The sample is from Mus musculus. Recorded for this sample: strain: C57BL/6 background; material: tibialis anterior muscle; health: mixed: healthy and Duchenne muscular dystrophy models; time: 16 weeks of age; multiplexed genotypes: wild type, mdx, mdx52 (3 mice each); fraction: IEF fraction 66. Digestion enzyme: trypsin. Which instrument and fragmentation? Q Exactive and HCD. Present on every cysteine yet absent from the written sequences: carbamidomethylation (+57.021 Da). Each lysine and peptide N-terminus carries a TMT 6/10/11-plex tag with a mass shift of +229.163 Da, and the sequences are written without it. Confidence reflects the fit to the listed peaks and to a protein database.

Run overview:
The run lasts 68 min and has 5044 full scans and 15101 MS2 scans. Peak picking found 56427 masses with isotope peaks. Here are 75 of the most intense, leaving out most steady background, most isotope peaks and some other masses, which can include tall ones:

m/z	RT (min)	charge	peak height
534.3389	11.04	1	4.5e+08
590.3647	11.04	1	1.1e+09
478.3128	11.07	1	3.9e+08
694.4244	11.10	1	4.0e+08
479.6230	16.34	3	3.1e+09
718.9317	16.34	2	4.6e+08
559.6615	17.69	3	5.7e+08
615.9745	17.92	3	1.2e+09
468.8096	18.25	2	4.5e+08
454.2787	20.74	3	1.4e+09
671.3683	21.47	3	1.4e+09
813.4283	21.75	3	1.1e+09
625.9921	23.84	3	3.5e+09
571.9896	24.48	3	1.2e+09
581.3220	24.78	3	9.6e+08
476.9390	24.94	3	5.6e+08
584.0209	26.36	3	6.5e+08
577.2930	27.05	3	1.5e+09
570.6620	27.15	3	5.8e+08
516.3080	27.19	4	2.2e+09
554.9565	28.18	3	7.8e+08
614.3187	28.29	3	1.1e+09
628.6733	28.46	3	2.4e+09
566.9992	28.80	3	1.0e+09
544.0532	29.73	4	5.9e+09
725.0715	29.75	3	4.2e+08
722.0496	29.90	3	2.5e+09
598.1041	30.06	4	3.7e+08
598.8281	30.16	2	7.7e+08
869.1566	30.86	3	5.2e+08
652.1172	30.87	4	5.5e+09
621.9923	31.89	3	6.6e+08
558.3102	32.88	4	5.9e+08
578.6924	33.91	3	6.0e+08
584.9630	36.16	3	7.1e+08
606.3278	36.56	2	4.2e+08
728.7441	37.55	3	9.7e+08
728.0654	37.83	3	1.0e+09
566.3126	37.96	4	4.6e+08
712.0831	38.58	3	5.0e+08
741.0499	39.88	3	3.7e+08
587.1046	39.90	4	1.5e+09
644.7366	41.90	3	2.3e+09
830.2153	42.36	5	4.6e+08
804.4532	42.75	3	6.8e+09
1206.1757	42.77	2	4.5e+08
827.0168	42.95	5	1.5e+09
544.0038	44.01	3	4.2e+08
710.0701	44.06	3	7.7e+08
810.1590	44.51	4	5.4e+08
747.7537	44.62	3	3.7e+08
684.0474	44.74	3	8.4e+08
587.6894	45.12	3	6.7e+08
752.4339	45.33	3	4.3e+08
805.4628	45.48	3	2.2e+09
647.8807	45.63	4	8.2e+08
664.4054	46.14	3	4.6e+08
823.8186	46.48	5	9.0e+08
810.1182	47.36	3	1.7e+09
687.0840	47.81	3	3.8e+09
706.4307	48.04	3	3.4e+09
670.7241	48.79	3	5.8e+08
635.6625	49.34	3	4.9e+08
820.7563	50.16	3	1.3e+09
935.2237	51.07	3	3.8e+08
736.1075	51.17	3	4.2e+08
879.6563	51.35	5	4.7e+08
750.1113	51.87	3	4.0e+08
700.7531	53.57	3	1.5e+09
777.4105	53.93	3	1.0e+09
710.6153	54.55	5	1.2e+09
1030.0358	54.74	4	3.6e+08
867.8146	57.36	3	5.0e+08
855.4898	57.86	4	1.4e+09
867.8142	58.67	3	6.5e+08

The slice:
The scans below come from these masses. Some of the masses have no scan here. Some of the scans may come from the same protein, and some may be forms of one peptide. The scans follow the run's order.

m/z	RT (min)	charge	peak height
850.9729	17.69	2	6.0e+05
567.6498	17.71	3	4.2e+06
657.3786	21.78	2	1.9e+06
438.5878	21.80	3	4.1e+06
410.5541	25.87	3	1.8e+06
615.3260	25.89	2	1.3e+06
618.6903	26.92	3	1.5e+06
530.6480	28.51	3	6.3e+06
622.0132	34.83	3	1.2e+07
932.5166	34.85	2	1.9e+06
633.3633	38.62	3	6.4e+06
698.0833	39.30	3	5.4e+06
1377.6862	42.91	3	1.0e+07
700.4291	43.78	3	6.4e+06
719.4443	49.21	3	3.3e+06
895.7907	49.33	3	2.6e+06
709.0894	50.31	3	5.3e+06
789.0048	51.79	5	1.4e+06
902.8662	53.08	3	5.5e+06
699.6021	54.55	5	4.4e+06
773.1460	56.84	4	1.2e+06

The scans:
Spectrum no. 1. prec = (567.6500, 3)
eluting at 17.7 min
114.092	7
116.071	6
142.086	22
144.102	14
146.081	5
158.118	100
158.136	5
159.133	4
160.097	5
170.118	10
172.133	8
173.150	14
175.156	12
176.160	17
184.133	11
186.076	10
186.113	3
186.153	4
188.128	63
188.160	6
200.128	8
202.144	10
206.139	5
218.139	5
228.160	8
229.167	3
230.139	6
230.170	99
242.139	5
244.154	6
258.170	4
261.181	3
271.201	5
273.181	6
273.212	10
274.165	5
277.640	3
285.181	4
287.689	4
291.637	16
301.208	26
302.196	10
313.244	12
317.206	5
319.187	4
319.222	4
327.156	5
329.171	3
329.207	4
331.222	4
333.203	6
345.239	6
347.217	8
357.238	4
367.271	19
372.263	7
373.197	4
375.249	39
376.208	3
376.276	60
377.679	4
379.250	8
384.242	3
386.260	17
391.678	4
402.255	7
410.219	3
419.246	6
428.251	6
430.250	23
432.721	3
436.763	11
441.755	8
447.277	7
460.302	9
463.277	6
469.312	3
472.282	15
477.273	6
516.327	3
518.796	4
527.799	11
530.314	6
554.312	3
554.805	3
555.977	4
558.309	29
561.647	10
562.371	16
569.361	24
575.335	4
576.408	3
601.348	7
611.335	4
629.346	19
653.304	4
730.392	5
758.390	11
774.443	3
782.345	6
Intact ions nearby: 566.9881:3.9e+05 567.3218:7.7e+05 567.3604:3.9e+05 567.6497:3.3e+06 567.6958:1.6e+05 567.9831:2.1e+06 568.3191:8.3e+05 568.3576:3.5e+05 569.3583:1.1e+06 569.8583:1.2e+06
Interpreted peaks: 376.276 y1; 367.271 y2²⁺; 460.302 y4²⁺; 301.208 b1; 430.250 b2; 558.309 b3; 629.346 b4; 782.345 b5; 527.799 y5-H2O²⁺; 611.335 b4-H2O; 273.212 a1; 402.255 a2; 530.314 a3; 601.348 a4; 561.647 precursor-H2O³⁺; 230.170 cleaved tag
Top candidate: AEQAEADKK + an aluminium ion in place of three protons (+23.958 Da) (site open) (confidence 90%)
Protein: Tropomyosin alpha-1 chain (Tpm1, P58771) (or a close relative)

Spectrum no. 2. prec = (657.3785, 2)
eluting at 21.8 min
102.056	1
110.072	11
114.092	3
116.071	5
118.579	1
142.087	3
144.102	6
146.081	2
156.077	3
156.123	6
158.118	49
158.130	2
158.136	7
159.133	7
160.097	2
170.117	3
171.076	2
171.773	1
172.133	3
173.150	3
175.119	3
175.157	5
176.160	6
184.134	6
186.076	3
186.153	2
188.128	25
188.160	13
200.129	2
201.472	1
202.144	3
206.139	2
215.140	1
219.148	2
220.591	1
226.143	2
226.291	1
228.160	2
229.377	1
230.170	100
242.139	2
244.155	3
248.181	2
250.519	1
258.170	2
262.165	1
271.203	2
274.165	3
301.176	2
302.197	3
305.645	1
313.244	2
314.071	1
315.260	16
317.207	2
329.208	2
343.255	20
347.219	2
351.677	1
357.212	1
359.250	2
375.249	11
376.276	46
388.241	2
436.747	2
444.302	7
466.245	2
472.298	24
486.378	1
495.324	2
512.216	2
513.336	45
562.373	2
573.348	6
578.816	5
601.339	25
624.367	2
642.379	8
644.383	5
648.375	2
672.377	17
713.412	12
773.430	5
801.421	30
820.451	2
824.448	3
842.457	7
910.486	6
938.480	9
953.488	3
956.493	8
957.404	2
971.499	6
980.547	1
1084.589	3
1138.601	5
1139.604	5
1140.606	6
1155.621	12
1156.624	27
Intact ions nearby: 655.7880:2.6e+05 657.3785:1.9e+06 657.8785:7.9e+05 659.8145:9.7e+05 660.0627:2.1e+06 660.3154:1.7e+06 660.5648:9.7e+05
Interpreted peaks: 376.276 y1; 513.336 y2; 642.379 y3; 713.412 y4; 357.212 y4²⁺; 842.457 y5; 971.499 y6; 343.255 b1; 472.298 b2; 601.339 b3; 672.377 b4; 801.421 b5; 938.480 b6; 359.250 y1-NH3; 495.324 y2-H2O; 624.367 y3-H2O; 824.448 y5-H2O; 953.488 y6-H2O; 315.260 a1; 444.302 a2; 573.348 a3; 644.383 a4; 773.430 a5; 910.486 a6; 648.375 precursor-H2O²⁺; 102.056 imm(E); 110.072 imm(H); 230.170 cleaved tag
Top candidate: LEEAEHK (confidence 99%)
Protein: Homeobox protein cut-like 1 (Cux1, P53564)

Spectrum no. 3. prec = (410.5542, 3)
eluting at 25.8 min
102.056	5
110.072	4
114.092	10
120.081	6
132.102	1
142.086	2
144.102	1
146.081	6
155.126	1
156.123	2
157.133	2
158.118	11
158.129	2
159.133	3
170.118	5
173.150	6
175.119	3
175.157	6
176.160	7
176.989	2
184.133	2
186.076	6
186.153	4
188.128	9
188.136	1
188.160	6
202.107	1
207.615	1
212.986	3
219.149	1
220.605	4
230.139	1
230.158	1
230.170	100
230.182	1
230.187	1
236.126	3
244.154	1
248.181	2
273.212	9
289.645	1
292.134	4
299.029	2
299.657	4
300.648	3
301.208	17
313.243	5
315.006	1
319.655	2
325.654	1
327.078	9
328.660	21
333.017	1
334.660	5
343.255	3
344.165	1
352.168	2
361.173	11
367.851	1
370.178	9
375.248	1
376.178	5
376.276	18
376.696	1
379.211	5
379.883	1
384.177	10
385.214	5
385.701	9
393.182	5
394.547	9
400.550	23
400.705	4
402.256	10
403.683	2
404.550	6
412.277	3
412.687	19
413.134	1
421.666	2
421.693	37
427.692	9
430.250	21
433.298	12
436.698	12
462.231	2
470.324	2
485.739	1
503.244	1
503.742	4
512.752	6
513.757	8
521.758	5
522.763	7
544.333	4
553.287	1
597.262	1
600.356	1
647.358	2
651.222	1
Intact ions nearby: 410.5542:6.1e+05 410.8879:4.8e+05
Interpreted peaks: 376.276 y1; 433.298 y2; 300.648 y3²⁺; 344.165 y4²⁺; 400.705 y5²⁺; 301.208 b1; 430.250 b2; 292.134 y3-NH3²⁺; 273.212 a1; 402.256 a2; 404.550 precursor-H2O³⁺; 102.056 imm(E); 230.170 cleaved tag
Top candidate: AELSEGK plus a calcium ion in place of two protons (+37.947 Da), site not determined (confidence 90%)
Protein: Tropomyosin alpha-1 chain (Tpm1, P58771)

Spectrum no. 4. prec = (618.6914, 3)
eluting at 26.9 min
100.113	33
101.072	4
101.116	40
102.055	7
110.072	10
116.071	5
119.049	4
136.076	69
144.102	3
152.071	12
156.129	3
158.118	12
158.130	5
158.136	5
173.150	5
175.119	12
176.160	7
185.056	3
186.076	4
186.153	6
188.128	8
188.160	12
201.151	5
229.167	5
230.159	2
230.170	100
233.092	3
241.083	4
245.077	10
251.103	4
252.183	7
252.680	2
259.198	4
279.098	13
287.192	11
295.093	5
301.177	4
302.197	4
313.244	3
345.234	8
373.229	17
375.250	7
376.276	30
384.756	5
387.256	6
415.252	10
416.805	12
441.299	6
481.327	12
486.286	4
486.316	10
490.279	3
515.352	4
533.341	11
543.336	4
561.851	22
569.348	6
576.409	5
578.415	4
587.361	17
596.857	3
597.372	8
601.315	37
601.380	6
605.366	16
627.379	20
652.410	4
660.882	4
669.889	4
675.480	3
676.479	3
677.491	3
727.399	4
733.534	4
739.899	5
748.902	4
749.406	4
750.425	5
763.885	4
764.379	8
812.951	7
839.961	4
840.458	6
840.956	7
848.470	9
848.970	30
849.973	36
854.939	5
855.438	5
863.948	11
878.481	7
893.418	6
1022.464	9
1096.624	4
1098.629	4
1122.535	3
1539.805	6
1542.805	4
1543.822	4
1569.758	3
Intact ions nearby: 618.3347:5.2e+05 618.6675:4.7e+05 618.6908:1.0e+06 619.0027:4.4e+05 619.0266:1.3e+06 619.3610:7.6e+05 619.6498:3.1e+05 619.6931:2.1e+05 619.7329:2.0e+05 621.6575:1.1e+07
Interpreted peaks: 376.276 y1; 733.534 y2; 416.805 y3²⁺; 481.327 y4²⁺; 627.379 y6²⁺; 287.192 b1; 415.252 b2; 486.286 b3; 601.315 b4; 764.379 b5; 893.418 b6; 1022.464 b7; 739.899 b9²⁺; 259.198 a1; 387.256 a2; 101.072 imm(Q); 102.055 imm(E); 136.076 imm(Y); 230.170 cleaved tag
Top candidate: GQADYEEVKK (confidence 99%)
Protein: Homeobox protein cut-like 1 (Cux1, P53564)

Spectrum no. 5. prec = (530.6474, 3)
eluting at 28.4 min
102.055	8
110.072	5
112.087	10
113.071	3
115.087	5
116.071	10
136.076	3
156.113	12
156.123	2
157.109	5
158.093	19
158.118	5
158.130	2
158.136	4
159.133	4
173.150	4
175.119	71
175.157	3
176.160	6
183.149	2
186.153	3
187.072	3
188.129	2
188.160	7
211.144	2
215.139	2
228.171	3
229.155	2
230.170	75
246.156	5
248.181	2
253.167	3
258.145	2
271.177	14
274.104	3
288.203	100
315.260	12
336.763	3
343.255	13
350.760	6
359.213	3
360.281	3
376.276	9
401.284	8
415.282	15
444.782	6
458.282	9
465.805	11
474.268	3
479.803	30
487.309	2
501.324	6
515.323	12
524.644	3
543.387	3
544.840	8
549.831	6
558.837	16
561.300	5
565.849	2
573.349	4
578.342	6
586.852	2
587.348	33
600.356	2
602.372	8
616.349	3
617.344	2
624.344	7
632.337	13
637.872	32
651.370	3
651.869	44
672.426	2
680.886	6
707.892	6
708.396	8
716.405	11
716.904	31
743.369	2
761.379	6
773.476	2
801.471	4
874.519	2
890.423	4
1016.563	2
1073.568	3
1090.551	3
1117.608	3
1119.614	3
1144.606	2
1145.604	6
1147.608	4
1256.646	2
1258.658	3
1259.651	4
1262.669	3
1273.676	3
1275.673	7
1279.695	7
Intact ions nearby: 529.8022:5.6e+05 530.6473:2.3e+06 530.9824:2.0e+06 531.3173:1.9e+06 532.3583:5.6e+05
Interpreted peaks: 175.119 y1; 288.203 y2; 474.268 y4; 561.300 y5; 632.337 y6; 761.379 y7; 890.423 y8; 624.344 y9²⁺; 343.255 b1; 350.760 b2²⁺; 415.282 b3²⁺; 479.803 b4²⁺; 515.323 b5²⁺; 558.837 b6²⁺; 587.348 b7²⁺; 651.869 b8²⁺; 157.109 y1-H2O; 158.093 y1-NH3; 271.177 y2-NH3; 743.369 y7-H2O; 549.831 b6-H2O²⁺; 578.342 b7-H2O²⁺; 315.260 a1; 524.644 precursor-H2O³⁺; 187.072 GE internal; 274.104 SGE internal; 487.309 KE internal; 616.349 KEE internal; 102.055 imm(E); 112.087 imm(R-NH3); 230.170 cleaved tag
Top candidate: LKEEASGELR (confidence 99%)
Protein: Synemin (Synm, Q70IV5)

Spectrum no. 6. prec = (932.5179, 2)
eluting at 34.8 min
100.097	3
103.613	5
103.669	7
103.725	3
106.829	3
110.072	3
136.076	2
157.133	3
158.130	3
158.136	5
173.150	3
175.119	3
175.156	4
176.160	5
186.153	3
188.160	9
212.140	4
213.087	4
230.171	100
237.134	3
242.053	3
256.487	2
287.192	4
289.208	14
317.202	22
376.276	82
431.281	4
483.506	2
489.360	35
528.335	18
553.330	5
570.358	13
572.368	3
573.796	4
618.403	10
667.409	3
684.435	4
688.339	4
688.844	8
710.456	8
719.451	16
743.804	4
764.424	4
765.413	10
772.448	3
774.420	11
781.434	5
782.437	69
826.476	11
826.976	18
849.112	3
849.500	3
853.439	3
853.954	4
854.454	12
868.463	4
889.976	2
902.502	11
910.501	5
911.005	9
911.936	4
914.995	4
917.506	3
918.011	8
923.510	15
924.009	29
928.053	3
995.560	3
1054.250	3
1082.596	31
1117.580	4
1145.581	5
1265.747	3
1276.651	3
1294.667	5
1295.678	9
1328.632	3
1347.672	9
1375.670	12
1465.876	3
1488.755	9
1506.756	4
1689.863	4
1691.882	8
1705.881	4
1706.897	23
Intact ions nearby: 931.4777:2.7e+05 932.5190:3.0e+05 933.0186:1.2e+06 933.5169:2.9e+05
Interpreted peaks: 376.276 y1; 489.360 y2; 618.403 y3; 719.451 y4; 995.560 y6; 1082.596 y7; 1294.667 y9; 774.420 y11²⁺; 317.202 b1; 570.358 b3; 667.409 b4; 782.437 b5; 1145.581 b8; 1375.670 b10; 688.339 b10²⁺; 1488.755 b11; 553.330 b3-NH3; 764.424 b5-H2O; 765.413 b5-NH3; 289.208 a1; 1117.580 a8; 1347.672 a10; 923.510 precursor-H2O²⁺; 924.009 precursor-NH3²⁺; 213.087 PD internal; 230.171 cleaved tag
Top candidate: SPRPDSFETEIK (confidence 99%)
Protein: RAB3 GTPase activating protein subunit 2 (Rab3gap2, E9QKE4)

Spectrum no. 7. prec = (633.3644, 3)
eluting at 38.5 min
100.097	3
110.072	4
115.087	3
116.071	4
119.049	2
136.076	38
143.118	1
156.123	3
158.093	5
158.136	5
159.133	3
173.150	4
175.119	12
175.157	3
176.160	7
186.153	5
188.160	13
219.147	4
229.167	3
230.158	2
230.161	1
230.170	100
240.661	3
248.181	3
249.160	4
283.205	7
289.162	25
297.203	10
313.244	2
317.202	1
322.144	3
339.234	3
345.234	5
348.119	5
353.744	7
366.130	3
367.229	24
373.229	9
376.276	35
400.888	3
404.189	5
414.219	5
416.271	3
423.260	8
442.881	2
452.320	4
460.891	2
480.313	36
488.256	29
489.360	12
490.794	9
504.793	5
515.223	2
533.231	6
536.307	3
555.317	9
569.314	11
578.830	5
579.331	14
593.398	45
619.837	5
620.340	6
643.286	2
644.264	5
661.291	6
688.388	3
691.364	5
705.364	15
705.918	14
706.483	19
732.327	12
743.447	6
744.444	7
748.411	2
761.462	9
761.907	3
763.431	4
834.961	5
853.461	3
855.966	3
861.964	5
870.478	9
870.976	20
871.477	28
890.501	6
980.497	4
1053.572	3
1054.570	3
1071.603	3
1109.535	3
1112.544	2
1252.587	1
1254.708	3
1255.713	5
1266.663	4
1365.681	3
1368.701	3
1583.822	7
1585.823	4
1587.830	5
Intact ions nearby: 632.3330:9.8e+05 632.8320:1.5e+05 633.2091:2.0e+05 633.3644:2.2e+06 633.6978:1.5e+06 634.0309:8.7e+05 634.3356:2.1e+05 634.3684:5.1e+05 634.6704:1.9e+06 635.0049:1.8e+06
Interpreted peaks: 376.276 y1; 489.360 y2; 761.462 y4; 890.501 y5; 1053.572 y6; 705.918 y7²⁺; 763.431 y8²⁺; 373.229 b1; 488.256 b2; 423.260 b3²⁺; 504.793 b4²⁺; 569.314 b5²⁺; 1266.663 b6; 705.364 b7²⁺; 761.907 b8²⁺; 743.447 y4-H2O; 345.234 a1; 136.076 imm(Y); 230.170 cleaved tag; 1054.570 y6 isotope
Top candidate: E[Methyl]DKYEEE[Methyl]IK (confidence 80%); alternatively E[Methyl]DKYEE[Methyl]EIK (confidence 10%)
Protein: Tropomyosin alpha-1 chain (Tpm1, P58771) (or a close relative)

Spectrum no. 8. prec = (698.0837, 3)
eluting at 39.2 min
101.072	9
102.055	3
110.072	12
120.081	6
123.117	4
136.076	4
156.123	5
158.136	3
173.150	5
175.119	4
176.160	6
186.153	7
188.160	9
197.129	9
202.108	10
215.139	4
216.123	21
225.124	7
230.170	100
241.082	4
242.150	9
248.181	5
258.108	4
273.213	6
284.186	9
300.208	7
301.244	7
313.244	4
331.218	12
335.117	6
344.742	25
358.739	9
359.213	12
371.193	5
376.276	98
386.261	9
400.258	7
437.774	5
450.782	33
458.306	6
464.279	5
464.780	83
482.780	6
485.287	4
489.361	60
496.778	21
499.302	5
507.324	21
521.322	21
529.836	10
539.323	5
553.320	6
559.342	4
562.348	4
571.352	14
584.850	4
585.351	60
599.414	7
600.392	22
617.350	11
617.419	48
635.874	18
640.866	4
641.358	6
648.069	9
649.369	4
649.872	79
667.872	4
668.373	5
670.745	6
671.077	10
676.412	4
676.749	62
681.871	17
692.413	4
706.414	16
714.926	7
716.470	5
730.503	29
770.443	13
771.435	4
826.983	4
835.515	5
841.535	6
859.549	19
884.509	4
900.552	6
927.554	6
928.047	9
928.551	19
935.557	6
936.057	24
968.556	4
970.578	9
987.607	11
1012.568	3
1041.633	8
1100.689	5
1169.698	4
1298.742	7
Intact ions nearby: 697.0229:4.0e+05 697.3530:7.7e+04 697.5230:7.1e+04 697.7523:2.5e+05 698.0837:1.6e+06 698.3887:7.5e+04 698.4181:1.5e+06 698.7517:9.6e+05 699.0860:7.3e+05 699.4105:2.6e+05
Interpreted peaks: 376.276 y1; 489.361 y2; 617.419 y3; 730.503 y4; 859.549 y5; 987.607 y6; 1100.689 y7; 359.213 b1; 716.470 b2; 358.739 b2²⁺; 496.778 b4²⁺; 553.320 b5²⁺; 617.350 b6²⁺; 681.871 b7²⁺; 600.392 y3-NH3; 841.535 y5-H2O; 970.578 y6-NH3; 928.551 b4-CH4SO; 1041.633 b5-CH4SO; 1169.698 b6-CH4SO; 1298.742 b7-CH4SO; 331.218 a1; 835.515 a3; 676.749 precursor-CH4SO³⁺; 692.413 precursor-NH3³⁺; 371.193 ELQ internal; 101.072 imm(Q); 102.055 imm(E); 230.170 cleaved tag
Top candidate: EKM[Oxidation]ELQEIQLK (confidence 50%); alternatively EKM[Oxidation]EIQEIQLK (confidence 50%)
Protein: Tropomyosin alpha-1 chain (Tpm1, P58771) (or a close relative)

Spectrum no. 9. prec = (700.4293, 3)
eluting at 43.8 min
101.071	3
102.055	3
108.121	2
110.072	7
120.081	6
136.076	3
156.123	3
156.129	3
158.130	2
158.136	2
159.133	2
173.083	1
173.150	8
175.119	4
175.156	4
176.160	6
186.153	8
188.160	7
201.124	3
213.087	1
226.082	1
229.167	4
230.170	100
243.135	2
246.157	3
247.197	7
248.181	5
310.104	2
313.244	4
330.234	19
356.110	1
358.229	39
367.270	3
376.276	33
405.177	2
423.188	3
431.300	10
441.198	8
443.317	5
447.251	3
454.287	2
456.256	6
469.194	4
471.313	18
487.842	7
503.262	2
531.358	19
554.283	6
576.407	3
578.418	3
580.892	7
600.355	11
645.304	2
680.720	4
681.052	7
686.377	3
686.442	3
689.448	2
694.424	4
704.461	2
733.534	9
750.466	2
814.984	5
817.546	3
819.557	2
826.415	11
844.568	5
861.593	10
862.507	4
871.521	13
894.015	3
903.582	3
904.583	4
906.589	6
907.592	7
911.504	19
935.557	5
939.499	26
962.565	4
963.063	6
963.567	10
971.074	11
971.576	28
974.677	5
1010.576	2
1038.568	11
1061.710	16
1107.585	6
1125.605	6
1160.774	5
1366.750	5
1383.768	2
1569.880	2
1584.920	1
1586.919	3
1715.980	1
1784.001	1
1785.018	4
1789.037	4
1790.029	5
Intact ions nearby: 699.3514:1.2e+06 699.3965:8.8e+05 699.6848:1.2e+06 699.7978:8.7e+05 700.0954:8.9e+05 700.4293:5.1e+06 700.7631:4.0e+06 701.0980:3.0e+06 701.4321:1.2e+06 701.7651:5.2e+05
Interpreted peaks: 376.276 y1; 733.534 y2; 367.270 y2²⁺; 861.593 y3; 431.300 y3²⁺; 974.677 y4; 487.842 y4²⁺; 1061.710 y5; 531.358 y5²⁺; 1160.774 y6; 580.892 y6²⁺; 750.466 y9²⁺; 814.984 y10²⁺; 871.521 y11²⁺; 358.229 b1; 471.313 b2; 600.355 b3; 826.415 b5; 939.499 b6; 1038.568 b7; 1125.605 b8; 1366.750 b10; 862.507 b11²⁺; 844.568 y3-NH3; 454.287 b2-NH3; 1107.585 b8-H2O; 330.234 a1; 443.317 a2; 911.504 a6; 1010.576 a7; 694.424 precursor-H2O³⁺; 201.124 SL internal; 243.135 LE internal; 356.110 ED[Dehydrated]E internal; 469.194 LED[Dehydrated]E internal; 686.442 SLQK internal; 101.071 imm(Q); 102.055 imm(E); 230.170 cleaved tag
Top candidate: QLED[Dehydrated]ELVSLQKK (confidence 75%); alternatively QLEDE[Dehydrated]LVSLQKK (confidence 15%)
Protein: Tropomyosin alpha-1 chain (Tpm1, P58771)

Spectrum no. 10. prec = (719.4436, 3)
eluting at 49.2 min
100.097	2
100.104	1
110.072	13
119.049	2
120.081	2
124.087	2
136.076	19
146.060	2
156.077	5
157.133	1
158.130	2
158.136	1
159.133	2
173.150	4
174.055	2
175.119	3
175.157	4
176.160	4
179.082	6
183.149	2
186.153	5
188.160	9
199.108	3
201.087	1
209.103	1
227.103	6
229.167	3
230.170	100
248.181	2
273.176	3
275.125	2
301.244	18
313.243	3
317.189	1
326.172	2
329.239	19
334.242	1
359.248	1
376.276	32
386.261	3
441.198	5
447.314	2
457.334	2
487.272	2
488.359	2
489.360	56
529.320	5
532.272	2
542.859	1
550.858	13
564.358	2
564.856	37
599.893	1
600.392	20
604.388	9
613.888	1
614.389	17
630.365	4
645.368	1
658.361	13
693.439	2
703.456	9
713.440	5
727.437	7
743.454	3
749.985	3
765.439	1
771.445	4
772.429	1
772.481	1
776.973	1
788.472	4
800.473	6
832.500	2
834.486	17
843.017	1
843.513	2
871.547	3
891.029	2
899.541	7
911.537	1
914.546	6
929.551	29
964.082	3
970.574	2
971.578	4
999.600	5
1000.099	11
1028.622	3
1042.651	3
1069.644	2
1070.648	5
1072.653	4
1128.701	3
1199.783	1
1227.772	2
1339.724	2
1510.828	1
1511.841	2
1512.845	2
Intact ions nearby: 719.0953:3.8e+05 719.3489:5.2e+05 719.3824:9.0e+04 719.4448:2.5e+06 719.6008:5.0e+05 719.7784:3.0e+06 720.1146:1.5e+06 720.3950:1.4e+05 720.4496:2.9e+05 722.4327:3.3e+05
Interpreted peaks: 376.276 y1; 489.360 y2; 604.388 y3; 703.456 y4; 832.500 y5; 929.551 y6; 1028.622 y7; 693.439 y8²⁺; 749.985 y9²⁺; 843.017 y11²⁺; 914.546 y12²⁺; 329.239 b1; 529.320 b3; 658.361 b4; 771.445 b5; 1128.701 b6; 564.856 b6²⁺; 1227.772 b7; 614.389 b7²⁺; 727.437 b9²⁺; 776.973 b10²⁺; 834.486 b11²⁺; 891.029 b12²⁺; 359.248 y1-NH3; 911.537 y6-H2O; 301.244 a1; 630.365 a4; 743.454 a5; 1199.783 a7; 713.440 precursor-H2O³⁺; 199.108 PE-CO internal; 201.087 E[Methyl]G internal; 227.103 PE internal; 326.172 VPE internal; 441.198 PEVD internal; 457.334 KV internal; 600.392 EIK internal; 230.170 cleaved tag; 843.513 y11²⁺ isotope
Top candidate: VE[Methyl]GEIKVPEVDIK (confidence 90%)
Protein: AHNAK nucleoprotein (Ahnak, E9Q616)

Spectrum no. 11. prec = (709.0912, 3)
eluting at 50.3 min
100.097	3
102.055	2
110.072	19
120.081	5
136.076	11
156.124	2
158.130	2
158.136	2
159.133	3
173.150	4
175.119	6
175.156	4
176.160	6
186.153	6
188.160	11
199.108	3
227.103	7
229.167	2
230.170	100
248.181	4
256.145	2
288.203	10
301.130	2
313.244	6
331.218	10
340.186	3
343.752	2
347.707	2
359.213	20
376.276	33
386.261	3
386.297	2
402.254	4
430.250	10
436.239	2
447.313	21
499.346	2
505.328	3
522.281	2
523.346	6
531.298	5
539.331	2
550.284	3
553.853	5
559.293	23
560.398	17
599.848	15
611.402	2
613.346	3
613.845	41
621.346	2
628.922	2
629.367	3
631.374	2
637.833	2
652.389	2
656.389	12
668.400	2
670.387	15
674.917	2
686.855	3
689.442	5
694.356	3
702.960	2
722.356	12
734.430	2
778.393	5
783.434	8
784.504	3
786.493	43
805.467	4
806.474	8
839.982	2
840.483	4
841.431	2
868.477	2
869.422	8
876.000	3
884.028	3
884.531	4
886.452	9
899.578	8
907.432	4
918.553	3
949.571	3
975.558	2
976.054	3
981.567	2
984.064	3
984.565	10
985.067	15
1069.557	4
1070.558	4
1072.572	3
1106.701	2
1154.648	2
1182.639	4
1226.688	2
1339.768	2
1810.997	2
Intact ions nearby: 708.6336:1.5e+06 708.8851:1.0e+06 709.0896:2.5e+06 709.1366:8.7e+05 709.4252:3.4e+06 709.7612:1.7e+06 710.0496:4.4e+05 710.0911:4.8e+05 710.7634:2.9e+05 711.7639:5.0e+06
Interpreted peaks: 376.276 y1; 447.313 y2; 560.398 y3; 689.442 y4; 786.493 y5; 899.578 y6; 628.922 y7²⁺; 884.028 y11²⁺; 359.213 b1; 430.250 b2; 559.293 b3; 722.356 b4; 869.422 b5; 1226.688 b6; 613.845 b6²⁺; 1339.768 b7; 670.387 b7²⁺; 783.434 b9²⁺; 839.982 b10²⁺; 331.218 a1; 402.254 a2; 531.298 a3; 841.431 a5; 199.108 PE-CO internal; 227.103 PE internal; 340.186 LPE internal; 668.400 YFK internal; 102.055 imm(E); 120.081 imm(F); 136.076 imm(Y); 230.170 cleaved tag; 840.483 b10²⁺ isotope; 884.531 y11²⁺ isotope
Top candidate: EAEYFKLPELAK (confidence 99%)
Protein: Potassium channel tetramerisation domain containing 12b (Kctd12b, Q8C7J6)

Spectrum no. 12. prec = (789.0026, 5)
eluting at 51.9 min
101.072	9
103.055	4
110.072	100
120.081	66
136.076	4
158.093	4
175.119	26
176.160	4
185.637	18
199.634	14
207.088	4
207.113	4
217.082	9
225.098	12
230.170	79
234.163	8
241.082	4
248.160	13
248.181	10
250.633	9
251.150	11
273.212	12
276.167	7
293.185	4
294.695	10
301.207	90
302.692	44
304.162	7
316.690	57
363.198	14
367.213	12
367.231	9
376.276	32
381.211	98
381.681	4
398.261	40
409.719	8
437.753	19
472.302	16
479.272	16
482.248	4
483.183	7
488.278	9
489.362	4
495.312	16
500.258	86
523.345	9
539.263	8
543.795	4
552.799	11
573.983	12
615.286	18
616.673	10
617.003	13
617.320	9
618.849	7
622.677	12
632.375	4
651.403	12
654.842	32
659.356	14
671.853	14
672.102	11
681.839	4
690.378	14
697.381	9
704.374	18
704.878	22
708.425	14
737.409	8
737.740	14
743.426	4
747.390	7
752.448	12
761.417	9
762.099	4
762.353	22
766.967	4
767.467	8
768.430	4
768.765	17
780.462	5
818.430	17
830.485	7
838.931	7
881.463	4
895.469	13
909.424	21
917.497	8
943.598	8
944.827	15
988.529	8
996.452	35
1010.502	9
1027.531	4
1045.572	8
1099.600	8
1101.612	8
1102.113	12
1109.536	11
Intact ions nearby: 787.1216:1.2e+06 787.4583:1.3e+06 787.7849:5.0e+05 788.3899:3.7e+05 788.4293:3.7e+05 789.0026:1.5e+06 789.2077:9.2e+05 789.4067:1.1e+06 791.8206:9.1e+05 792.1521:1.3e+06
Interpreted peaks: 175.119 y1; 276.167 y2; 363.198 y3; 500.258 y4; 250.633 y4²⁺; 615.286 y5; 762.353 y6; 381.681 y6²⁺; 909.424 y7; 996.452 y8; 1109.536 y9; 301.207 b1; 398.261 b2; 495.312 b3; 632.375 b4; 316.690 b4²⁺; 761.417 b5; 381.211 b5²⁺; 437.753 b6²⁺; 488.278 b7²⁺; 552.799 b8²⁺; 617.320 b9²⁺; 681.839 b10²⁺; 573.983 b11³⁺; 616.673 b12³⁺; 988.529 b13²⁺; 659.356 b13³⁺; 1101.612 b15²⁺; 895.469 b19³⁺; 158.093 y1-NH3; 482.248 y4-H2O; 479.272 b7-H2O²⁺; 543.795 b8-H2O²⁺; 273.212 a1; 207.088 HS-H2O internal; 217.082 SE internal; 225.098 HS internal; 251.150 LH internal; 483.183 HSEE internal; 743.426 EKQQ internal; 101.072 imm(Q); 110.072 imm(H); 120.081 imm(F); 230.170 cleaved tag; 617.003 b12³⁺ isotope; 1102.113 b15²⁺ isotope
Top candidate: APPHELTEEEKQQILHSEEFLSFFDHSTR selected as M+1 (confidence 55%); alternatively APPHELTEEEKQ[Deamidated]QILHSEEFLSFFDHSTR (confidence 10%); alternatively APPHELTEEEKQQ[Deamidated]ILHSEEFLSFFDHSTR (confidence 10%)
Protein: Cytoplasmic dynein 1 intermediate chain 2 (Dync1i2, O88487), if the peptide is right

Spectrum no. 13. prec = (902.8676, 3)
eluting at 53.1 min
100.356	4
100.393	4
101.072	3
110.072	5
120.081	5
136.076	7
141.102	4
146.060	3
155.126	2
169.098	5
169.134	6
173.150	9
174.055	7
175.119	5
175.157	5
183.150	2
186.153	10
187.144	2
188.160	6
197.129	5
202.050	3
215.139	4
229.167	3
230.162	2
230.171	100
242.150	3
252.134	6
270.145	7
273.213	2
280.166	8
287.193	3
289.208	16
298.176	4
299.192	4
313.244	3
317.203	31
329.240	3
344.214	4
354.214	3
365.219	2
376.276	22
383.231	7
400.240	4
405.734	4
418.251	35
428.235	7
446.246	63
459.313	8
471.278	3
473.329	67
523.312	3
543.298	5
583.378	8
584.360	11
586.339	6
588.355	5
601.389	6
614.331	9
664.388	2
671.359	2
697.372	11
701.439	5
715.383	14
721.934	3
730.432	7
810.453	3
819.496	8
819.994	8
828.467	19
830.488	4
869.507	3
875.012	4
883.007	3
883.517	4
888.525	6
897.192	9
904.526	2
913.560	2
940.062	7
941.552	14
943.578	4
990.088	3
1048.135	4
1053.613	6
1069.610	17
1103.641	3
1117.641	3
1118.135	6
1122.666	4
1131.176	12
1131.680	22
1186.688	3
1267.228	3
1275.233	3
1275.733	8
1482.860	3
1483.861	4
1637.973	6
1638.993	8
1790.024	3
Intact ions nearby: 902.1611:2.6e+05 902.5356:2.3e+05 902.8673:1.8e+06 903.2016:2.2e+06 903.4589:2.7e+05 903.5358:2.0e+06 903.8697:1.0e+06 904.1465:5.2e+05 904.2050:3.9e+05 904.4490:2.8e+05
Interpreted peaks: 376.276 y1; 473.329 y2; 601.389 y3; 730.432 y4; 1637.973 y12; 819.496 y12²⁺; 883.517 y13²⁺; 940.062 y14²⁺; 1131.176 y18²⁺; 317.203 b1; 446.246 b2; 543.298 b3; 614.331 b4; 715.383 b5; 828.467 b6; 941.552 b7; 1069.610 b8; 883.007 b14²⁺; 1053.613 b17²⁺; 1117.641 b18²⁺; 583.378 y3-H2O; 584.360 y3-NH3; 875.012 y13-NH3²⁺; 1122.666 y18-NH3²⁺; 1186.688 y19-H2O²⁺; 428.235 b2-H2O; 697.372 b5-H2O; 810.453 b6-H2O; 289.208 a1; 418.251 a2; 586.339 a4; 913.560 a7; 897.192 precursor-NH3³⁺; 141.102 PA-CO internal; 169.098 PA internal; 169.134 PV-CO internal; 187.144 TL-CO internal; 197.129 PV internal; 215.139 TL internal; 242.150 LQ internal; 252.134 PAT-H2O internal; 270.145 PAT internal; 280.166 PVT-H2O internal; 298.176 PVT internal; 383.231 PATL internal; 101.072 imm(Q); 230.171 cleaved tag; 819.994 y12²⁺ isotope; 1118.135 b18²⁺ isotope; 1131.680 y18²⁺ isotope
Top candidate: SEPATLLQPVTIREIVEQPK (confidence 99%)
Protein: Myosin-binding protein C, fast-type (Mybpc2, Q5XKE0)

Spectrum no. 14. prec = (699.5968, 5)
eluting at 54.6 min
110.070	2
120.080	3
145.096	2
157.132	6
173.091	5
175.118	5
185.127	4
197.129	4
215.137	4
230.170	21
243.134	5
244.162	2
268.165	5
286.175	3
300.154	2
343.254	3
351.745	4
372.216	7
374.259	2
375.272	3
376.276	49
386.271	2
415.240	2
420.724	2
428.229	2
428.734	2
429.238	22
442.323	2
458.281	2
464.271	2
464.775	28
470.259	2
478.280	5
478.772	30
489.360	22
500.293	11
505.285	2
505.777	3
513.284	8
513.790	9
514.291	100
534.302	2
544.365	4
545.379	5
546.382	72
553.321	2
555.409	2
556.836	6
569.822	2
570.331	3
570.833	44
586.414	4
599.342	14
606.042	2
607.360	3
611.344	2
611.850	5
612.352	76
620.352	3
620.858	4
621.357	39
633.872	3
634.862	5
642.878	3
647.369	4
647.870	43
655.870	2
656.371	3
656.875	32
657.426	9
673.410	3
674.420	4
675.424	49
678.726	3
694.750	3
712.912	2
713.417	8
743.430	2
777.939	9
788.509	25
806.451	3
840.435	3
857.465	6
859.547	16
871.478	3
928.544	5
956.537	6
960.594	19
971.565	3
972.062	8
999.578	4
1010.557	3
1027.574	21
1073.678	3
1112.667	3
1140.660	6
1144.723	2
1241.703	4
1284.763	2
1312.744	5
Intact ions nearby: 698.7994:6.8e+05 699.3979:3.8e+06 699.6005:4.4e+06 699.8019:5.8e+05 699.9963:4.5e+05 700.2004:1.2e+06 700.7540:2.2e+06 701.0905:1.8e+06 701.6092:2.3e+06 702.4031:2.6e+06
Interpreted peaks: no ion series assigned
Top candidate: no confident match

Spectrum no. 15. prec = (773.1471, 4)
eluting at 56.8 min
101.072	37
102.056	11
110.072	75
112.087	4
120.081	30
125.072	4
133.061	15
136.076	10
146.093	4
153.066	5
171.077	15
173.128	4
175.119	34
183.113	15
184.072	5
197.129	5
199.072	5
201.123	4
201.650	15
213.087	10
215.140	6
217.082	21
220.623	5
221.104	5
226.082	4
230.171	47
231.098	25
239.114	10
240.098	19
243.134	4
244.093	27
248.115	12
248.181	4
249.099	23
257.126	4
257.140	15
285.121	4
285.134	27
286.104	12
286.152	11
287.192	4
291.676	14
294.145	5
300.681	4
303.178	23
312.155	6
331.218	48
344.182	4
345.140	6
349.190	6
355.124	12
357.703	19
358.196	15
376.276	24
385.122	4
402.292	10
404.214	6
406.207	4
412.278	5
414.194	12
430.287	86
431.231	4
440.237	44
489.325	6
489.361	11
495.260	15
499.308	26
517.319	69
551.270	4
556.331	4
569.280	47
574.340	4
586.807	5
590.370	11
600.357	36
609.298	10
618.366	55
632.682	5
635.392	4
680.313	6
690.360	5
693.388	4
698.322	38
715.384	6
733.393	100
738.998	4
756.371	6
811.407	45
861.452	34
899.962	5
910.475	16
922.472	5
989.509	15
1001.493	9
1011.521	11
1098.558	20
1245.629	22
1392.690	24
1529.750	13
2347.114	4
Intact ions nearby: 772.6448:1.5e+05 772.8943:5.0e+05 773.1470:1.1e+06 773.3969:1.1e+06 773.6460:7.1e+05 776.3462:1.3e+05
Interpreted peaks: 175.119 y1; 303.178 y2; 440.237 y3; 220.623 y3²⁺; 569.280 y4; 698.322 y5; 811.407 y6; 406.207 y6²⁺; 910.475 y7; 1011.521 y8; 1098.558 y9; 1245.629 y10; 1392.690 y11; 1529.750 y12; 331.218 b1; 430.287 b2; 517.319 b3; 618.366 b4; 733.393 b5; 861.452 b6; 989.509 b7; 922.472 b14²⁺; 286.152 y2-NH3; 551.270 y4-H2O; 680.313 y5-H2O; 756.371 y12-H2O²⁺; 412.278 b2-H2O; 499.308 b3-H2O; 600.357 b4-H2O; 715.384 b5-H2O; 402.292 a2; 489.325 a3; 590.370 a4; 173.128 VT-CO internal; 183.113 VT-H2O internal; 199.072 TD-H2O internal; 201.123 VT internal; 213.087 TE-H2O internal; 215.140 EL-CO internal; 217.082 TD internal; 231.098 TE internal; 243.134 EL internal; 244.093 DQ internal; 257.126 QQ internal; 257.140 HF-CO internal; 285.134 HF internal; 344.182 TEL internal; 345.140 TDQ internal; 101.072 imm(Q); 102.056 imm(E); 110.072 imm(H); 112.087 imm(R-NH3); 120.081 imm(F); 230.171 cleaved tag
Top candidate: TVSTDQQVTELQHFFSTVLEEHQR selected as M+1 (confidence 99%)
Protein: Aminopeptidase (Lvrn, E9QJR0)

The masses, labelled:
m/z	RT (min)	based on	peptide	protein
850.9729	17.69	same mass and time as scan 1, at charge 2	AEQAEADKK plus an aluminium ion in place of three protons (+23.958 Da), site not determined	Tpm1 (or a close relative)
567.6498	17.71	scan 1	AEQAEADKK with an aluminium ion in place of three protons (+23.958 Da); the site is not settled	Tpm1 (or a close relative)
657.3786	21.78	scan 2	LEEAEHK	Cux1
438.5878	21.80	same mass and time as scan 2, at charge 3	LEEAEHK	Cux1
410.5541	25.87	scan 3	AELSEGK with a calcium ion in place of two protons (+37.947 Da) (unlocalised)	Tpm1
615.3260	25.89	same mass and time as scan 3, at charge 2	AELSEGK and a calcium ion in place of two protons (+37.947 Da), position not fixed by the fragments	Tpm1
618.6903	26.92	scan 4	GQADYEEVKK	Cux1
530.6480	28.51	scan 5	LKEEASGELR	Synm
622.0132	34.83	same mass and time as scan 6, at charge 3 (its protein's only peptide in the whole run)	SPRPDSFETEIK	Rab3gap2 (rests on one peptide)
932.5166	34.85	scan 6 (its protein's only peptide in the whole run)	SPRPDSFETEIK	Rab3gap2 (rests on one peptide)
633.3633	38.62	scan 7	E[Methyl]DKYEEE[Methyl]IK (site uncertain)	Tpm1 (or a close relative)
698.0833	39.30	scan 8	EKM[Oxidation]ELQEIQLK (I or L uncertain)	Tpm1 (or a close relative)
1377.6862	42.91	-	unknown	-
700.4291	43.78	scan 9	QLED[Dehydrated]ELVSLQKK (site uncertain)	Tpm1
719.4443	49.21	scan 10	VE[Methyl]GEIKVPEVDIK	Ahnak
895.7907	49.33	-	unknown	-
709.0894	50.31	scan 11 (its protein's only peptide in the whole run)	EAEYFKLPELAK	Kctd12b (rests on one peptide)
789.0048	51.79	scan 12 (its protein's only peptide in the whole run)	APPHELTEEEKQQILHSEEFLSFFDHSTR selected as M+1 (uncertain)	Dync1i2, if the peptide is right (rests on one peptide)
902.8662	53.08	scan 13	SEPATLLQPVTIREIVEQPK	Mybpc2
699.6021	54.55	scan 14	unknown	-
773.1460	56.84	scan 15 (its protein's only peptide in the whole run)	TVSTDQQVTELQHFFSTVLEEHQR selected as M+1	Lvrn (rests on one peptide)

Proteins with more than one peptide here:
- Scans 1, 3, 7, 8 and 9: 5 peptides of Tropomyosin alpha-1 chain (Tpm1, P58771). These scans cover residues 22-30, 38-49, 139-149, 183-189 and 218-226 of its 284 residues. 3 of the peptides could also come from a close relative.
- Scans 2 and 4: 2 peptides of Homeobox protein cut-like 1 (Cux1, P53564). These scans cover residues 190-196 and 345-354 of its 1515 residues.